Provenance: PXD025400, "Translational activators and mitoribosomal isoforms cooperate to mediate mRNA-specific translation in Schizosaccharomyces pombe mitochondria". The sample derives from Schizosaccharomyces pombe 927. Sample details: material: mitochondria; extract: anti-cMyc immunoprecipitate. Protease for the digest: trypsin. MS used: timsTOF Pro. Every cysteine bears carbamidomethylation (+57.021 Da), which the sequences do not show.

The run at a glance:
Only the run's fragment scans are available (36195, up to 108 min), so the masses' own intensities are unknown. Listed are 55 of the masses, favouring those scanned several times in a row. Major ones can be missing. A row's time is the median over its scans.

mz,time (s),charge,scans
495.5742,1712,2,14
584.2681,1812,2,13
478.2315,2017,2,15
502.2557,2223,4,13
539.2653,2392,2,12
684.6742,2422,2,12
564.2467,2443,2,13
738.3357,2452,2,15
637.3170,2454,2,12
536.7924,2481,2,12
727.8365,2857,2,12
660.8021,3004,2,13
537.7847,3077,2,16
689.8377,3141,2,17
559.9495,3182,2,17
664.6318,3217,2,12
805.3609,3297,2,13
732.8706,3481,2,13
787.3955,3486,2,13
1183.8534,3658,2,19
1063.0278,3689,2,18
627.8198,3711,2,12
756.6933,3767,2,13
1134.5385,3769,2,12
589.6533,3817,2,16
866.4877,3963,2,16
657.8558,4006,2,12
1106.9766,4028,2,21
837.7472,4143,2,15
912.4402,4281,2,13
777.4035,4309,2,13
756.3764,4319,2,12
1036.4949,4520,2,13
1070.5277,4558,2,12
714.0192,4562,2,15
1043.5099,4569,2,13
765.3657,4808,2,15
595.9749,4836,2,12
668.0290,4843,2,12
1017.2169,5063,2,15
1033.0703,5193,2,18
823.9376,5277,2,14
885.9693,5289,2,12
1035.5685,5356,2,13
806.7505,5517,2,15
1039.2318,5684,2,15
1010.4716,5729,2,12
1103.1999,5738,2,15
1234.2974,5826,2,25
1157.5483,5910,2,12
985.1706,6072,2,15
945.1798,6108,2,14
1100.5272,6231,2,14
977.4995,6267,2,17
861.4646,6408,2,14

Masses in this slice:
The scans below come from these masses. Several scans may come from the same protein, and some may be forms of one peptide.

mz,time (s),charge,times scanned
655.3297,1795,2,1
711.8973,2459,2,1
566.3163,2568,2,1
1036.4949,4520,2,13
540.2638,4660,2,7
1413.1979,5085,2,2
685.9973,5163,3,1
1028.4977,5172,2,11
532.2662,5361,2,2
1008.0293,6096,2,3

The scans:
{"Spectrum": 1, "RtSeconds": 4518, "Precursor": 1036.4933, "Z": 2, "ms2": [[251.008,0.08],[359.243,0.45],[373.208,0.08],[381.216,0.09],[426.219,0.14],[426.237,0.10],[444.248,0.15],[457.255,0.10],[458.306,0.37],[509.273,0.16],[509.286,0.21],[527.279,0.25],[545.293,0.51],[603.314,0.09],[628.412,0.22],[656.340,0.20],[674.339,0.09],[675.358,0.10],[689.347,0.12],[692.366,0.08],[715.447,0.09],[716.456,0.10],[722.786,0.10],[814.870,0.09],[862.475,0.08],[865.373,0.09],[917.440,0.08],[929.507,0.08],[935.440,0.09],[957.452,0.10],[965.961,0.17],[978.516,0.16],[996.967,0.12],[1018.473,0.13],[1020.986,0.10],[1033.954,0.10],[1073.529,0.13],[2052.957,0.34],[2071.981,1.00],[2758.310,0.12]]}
Hits:
- AASLTTFNECDM(ox)SAVVALR | 99%
From: Probable dihydrolipoyllysine-residue succinyltransferase component of 2-oxoglutarate dehydrogenase complex, mitochondrial (kgd2, O94681)
Peak annotations:
- y3, 359.243
- ASLT internal, 373.208
- b5-H2O, 426.237
- b5, 444.248
- y4, 458.306
- b6-H2O, 527.279
- b6, 545.293
- y6, 628.412
- b7-H2O, 674.339
- b7, 692.366
- y7, 715.447
- y14++, 814.870
- y8, 862.475
- b9-H2O, 917.440
- b9, 935.440
- precursor, 2071.981

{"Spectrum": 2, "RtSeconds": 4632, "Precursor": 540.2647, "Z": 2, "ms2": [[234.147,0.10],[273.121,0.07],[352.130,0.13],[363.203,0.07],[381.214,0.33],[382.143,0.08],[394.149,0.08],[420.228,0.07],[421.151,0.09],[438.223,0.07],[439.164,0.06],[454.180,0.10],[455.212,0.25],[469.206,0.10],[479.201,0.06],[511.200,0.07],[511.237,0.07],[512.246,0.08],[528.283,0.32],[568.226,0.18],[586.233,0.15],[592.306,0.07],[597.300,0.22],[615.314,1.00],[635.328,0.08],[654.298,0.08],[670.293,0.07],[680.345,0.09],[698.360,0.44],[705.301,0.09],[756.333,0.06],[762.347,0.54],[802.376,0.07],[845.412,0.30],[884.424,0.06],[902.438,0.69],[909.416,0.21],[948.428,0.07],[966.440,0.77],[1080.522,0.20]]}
Hits:
- IGFM(ox)SFFSK | 99%
From: Probable dihydrolipoyllysine-residue succinyltransferase component of 2-oxoglutarate dehydrogenase complex, mitochondrial (kgd2, O94681)
Peak annotations:
- y2, 234.147
- GFM(ox) internal, 352.130
- y3-H2O, 363.203
- y3, 381.214
- FM(ox)S internal, 382.143
- GFM(ox)S internal, 439.164
- y7++, 455.212
- SFFS internal, 469.206
- y4, 528.283
- y5-H2O, 597.300
- y5, 615.314
- y6, 762.347
- y8-CH4SO, 902.438
- y7, 909.416
- y8-H2O, 948.428
- y8, 966.440

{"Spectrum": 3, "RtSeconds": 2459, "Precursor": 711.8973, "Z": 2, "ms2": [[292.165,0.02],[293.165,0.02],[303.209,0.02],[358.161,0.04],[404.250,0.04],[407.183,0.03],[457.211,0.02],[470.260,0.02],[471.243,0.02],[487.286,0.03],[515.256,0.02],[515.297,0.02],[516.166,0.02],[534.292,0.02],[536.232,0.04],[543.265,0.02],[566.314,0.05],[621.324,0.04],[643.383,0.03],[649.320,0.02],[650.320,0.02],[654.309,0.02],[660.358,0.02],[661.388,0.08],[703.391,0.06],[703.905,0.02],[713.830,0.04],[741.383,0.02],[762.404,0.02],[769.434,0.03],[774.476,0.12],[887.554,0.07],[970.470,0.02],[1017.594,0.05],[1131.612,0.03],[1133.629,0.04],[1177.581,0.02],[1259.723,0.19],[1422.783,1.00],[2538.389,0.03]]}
Hits:
- YKDEILKETGVK | 99%
From: Probable dihydrolipoyllysine-residue succinyltransferase component of 2-oxoglutarate dehydrogenase complex, mitochondrial (kgd2, O94681)
Peak annotations:
- b2, 292.165
- DEI internal, 358.161
- y4, 404.250
- DEIL internal, 471.243
- b4, 536.232
- y10++, 566.314
- a5, 621.324
- y6-H2O, 643.383
- b5, 649.320
- y6, 661.388
- precursor-NH3++, 703.391
- b6, 762.404
- y7, 774.476
- y8, 887.554
- y10, 1131.612
- y11, 1259.723
- precursor, 1422.783

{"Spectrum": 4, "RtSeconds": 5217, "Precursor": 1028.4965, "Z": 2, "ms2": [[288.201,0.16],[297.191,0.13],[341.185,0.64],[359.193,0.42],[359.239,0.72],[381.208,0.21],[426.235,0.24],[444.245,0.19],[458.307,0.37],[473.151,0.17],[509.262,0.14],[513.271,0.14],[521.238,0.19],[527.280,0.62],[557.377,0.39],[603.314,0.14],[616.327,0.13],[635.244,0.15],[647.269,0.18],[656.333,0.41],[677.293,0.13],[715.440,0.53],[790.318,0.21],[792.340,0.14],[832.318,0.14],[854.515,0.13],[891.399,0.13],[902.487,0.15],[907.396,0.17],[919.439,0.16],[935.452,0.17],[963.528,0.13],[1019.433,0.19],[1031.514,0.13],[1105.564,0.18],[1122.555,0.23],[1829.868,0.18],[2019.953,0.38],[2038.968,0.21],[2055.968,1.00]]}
Compared with scan 1, this peptide measures about 15.99 Da lighter. Shared peaks include that scan's b5, b9, y3, y4 and y7.
Hits:
- AASLTTFNECDMSAVVALR | 90%
From: Probable dihydrolipoyllysine-residue succinyltransferase component of 2-oxoglutarate dehydrogenase complex, mitochondrial (kgd2, O94681)
Peak annotations:
- y2, 288.201
- y3, 359.239
- b5-H2O, 426.235
- b5, 444.245
- y4, 458.307
- b6-H2O, 527.280
- y5, 557.377
- y7, 715.440
- b9, 935.452
- precursor, 2055.968

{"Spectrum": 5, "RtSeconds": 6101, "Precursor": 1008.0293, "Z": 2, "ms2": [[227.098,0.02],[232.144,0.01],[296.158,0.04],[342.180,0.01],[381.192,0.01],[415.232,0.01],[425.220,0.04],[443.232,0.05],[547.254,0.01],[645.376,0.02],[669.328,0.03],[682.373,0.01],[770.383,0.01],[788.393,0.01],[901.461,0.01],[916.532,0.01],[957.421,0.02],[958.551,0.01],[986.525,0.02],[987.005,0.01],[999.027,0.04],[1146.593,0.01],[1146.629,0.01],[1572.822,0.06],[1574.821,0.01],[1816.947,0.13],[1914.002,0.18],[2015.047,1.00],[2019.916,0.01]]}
Hits:
- TPPFPESITEGTLAQWLK | 90%
From: Probable dihydrolipoyllysine-residue succinyltransferase component of 2-oxoglutarate dehydrogenase complex, mitochondrial (kgd2, O94681)
Peak annotations:
- b3, 296.158
- b4-H2O, 425.220
- b4, 443.232
- y5, 645.376
- b6, 669.328
- y8, 916.532
- precursor-H2O++, 999.027
- y10, 1146.629
- y14, 1572.822
- y16, 1816.947
- y17, 1914.002

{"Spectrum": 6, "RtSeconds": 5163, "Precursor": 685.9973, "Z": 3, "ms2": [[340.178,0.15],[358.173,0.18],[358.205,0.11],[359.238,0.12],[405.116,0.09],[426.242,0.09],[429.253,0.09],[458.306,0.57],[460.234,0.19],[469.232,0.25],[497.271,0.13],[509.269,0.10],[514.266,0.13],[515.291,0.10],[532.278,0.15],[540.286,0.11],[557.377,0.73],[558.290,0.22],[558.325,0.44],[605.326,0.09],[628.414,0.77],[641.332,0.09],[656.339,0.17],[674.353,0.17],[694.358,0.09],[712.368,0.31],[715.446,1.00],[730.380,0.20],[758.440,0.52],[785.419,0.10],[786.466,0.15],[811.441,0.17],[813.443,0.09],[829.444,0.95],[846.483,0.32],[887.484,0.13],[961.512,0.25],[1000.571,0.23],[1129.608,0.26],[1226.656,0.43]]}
Same neutral mass as scan 4, at another charge. The peaks in common include scan 4's y3, y4, y5 and y7.
Hits:
- AASLTTFNECDMSAVVALR | 90%
From: Probable dihydrolipoyllysine-residue succinyltransferase component of 2-oxoglutarate dehydrogenase complex, mitochondrial (kgd2, O94681)
Peak annotations:
- y3, 359.238
- y4, 458.306
- y5, 557.377
- y6, 628.414
- b7-H2O, 674.353
- y7, 715.446
- y8, 846.483
- y9, 961.512

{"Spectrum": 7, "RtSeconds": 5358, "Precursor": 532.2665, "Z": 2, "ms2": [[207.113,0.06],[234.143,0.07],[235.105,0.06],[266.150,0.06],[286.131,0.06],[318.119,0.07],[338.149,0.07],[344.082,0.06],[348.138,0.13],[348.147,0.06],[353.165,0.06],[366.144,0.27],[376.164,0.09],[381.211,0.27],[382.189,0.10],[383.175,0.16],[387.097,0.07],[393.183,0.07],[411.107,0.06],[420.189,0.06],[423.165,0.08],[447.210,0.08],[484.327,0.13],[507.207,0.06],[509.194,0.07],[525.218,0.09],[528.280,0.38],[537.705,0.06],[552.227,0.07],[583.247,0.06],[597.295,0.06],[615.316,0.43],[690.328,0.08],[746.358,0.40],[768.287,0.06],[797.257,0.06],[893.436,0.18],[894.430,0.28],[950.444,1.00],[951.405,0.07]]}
Against scan 2, this peptide measures about 16.00 Da lighter. Shared peaks include that scan's y2, y3, y4 and y5. Moved by the same mass, divided by the ion's charge: that scan's y6 to 746.358, y7 to 893.436, y7++ to 447.210, y8 to 950.444.
Hits:
- IGFMSFFSK | 99%
From: Probable dihydrolipoyllysine-residue succinyltransferase component of 2-oxoglutarate dehydrogenase complex, mitochondrial (kgd2, O94681)
Peak annotations:
- y2, 234.143
- y3, 381.211
- y7++, 447.210
- y4, 528.280
- y5-H2O, 597.295
- y5, 615.316
- y6, 746.358
- y7, 893.436
- y8, 950.444

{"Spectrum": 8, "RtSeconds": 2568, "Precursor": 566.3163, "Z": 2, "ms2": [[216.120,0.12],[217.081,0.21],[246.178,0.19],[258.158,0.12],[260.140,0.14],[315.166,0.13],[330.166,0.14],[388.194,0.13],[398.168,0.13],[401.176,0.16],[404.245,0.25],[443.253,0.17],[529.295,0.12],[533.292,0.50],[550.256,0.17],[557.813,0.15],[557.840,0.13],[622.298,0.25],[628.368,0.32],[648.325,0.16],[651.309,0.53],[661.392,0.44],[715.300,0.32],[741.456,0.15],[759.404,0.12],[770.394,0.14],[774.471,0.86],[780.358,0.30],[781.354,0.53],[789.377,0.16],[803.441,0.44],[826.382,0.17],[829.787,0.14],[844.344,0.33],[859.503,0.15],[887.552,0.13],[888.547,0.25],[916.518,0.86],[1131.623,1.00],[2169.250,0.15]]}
Compared with scan 3, this peptide measures about 291.16 Da lighter. Shared peaks include that scan's y4, y6, y7 and y8.
Hits:
- DEILKETGVK | 99%
From: Probable dihydrolipoyllysine-residue succinyltransferase component of 2-oxoglutarate dehydrogenase complex, mitochondrial (kgd2, O94681)
Peak annotations:
- a2, 217.081
- y2, 246.178
- a3, 330.166
- y4, 404.245
- y5, 533.292
- precursor-NH3++, 557.813
- y6, 661.392
- y7, 774.471
- y8, 887.552
- precursor, 1131.623

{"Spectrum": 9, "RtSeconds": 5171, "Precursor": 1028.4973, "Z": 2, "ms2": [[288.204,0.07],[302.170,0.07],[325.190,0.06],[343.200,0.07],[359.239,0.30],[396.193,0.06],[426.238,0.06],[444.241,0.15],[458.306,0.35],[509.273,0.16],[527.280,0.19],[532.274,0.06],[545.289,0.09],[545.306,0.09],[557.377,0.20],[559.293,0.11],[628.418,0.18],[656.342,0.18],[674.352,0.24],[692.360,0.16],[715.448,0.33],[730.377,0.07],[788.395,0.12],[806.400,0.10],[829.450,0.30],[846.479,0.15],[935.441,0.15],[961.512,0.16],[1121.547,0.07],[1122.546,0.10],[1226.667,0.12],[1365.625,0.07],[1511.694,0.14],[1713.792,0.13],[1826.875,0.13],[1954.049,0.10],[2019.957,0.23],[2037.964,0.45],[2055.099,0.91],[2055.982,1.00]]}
Same precursor as scan 4. The peaks in common include that scan's b5, b9, y2, y3, y4, y5 and y7.
Hits:
- AASLTTFNECDMSAVVALR | 99%
From: Probable dihydrolipoyllysine-residue succinyltransferase component of 2-oxoglutarate dehydrogenase complex, mitochondrial (kgd2, O94681)
Peak annotations:
- y2, 288.204
- SLT internal, 302.170
- b4-H2O, 325.190
- b4, 343.200
- y3, 359.239
- b5-H2O, 426.238
- b5, 444.241
- y4, 458.306
- b6-H2O, 527.280
- b6, 545.289
- y5, 557.377
- y6, 628.418
- b7-H2O, 674.352
- b7, 692.360
- y7, 715.448
- b8-H2O, 788.395
- b8, 806.400
- y8-NH3, 829.450
- y8, 846.479
- b9, 935.441
- y9, 961.512
- y10, 1121.547
- y10 13C, 1122.546
- y13, 1511.694
- y15, 1713.792
- y16, 1826.875
- precursor, 2055.982

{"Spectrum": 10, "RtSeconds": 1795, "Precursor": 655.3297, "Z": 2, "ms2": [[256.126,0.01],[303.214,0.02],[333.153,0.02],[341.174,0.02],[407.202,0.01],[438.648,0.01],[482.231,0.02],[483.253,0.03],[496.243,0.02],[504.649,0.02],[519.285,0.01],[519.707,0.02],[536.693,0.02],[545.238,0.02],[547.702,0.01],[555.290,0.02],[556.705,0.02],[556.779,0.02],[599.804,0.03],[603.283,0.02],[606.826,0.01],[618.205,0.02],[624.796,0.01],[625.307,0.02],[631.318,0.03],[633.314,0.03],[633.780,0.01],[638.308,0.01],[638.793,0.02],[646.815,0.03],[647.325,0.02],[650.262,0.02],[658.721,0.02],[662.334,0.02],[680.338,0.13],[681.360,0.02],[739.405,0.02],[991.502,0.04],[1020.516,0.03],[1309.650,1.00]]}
Hits:
- ATETARPSSFSR | 60%
From: Probable dihydrolipoyllysine-residue succinyltransferase component of 2-oxoglutarate dehydrogenase complex, mitochondrial (kgd2, O94681), if the peptide is right
Peak annotations:
- y4, 496.243
- precursor-NH3++, 646.815
- y6-H2O, 662.334
- y6, 680.338
- y9-NH3, 991.502
- precursor, 1309.650

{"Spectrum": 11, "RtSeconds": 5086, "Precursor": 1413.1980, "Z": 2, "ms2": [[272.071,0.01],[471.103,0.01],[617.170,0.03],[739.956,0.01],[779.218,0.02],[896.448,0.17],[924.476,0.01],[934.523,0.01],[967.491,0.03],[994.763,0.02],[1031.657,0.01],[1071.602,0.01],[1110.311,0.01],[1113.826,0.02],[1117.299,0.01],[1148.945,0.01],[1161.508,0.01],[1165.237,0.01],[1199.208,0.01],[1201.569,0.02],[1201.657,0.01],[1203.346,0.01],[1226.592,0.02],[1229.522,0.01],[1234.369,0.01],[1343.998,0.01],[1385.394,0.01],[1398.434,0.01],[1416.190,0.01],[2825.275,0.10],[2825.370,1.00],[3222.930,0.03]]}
Hits:
- EGDTITIDQDIAVIDTSAAPPEGGSAGPK | 60%
From: Probable dihydrolipoyllysine-residue succinyltransferase component of 2-oxoglutarate dehydrogenase complex, mitochondrial (kgd2, O94681), if the peptide is right
Peak annotations:
- y10, 896.448
- y11, 967.491
- b11, 1201.569
- y14, 1226.592
- precursor, 2825.370

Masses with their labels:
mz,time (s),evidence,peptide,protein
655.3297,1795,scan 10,ATETARPSSFSR (uncertain),"kgd2, if the peptide is right"
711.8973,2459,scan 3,YKDEILKETGVK,kgd2
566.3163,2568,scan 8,DEILKETGVK,kgd2
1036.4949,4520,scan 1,AASLTTFNECDM(ox)SAVVALR,kgd2
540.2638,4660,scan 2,IGFM(ox)SFFSK,kgd2
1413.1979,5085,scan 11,EGDTITIDQDIAVIDTSAAPPEGGSAGPK (uncertain),"kgd2, if the peptide is right"
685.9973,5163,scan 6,AASLTTFNECDMSAVVALR,kgd2
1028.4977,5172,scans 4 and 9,AASLTTFNECDMSAVVALR,kgd2
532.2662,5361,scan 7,IGFMSFFSK,kgd2
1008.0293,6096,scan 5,TPPFPESITEGTLAQWLK,kgd2

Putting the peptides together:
- Scans 1, 2, 3, 4, 5, 6, 7, 8 and 9: 5 peptides of Probable dihydrolipoyllysine-residue succinyltransferase component of 2-oxoglutarate dehydrogenase complex, mitochondrial (kgd2, O94681). These scans cover residues 47-64, 243-261 and 264-284 of its 452 residues. Scans 10 and 11 may belong here too.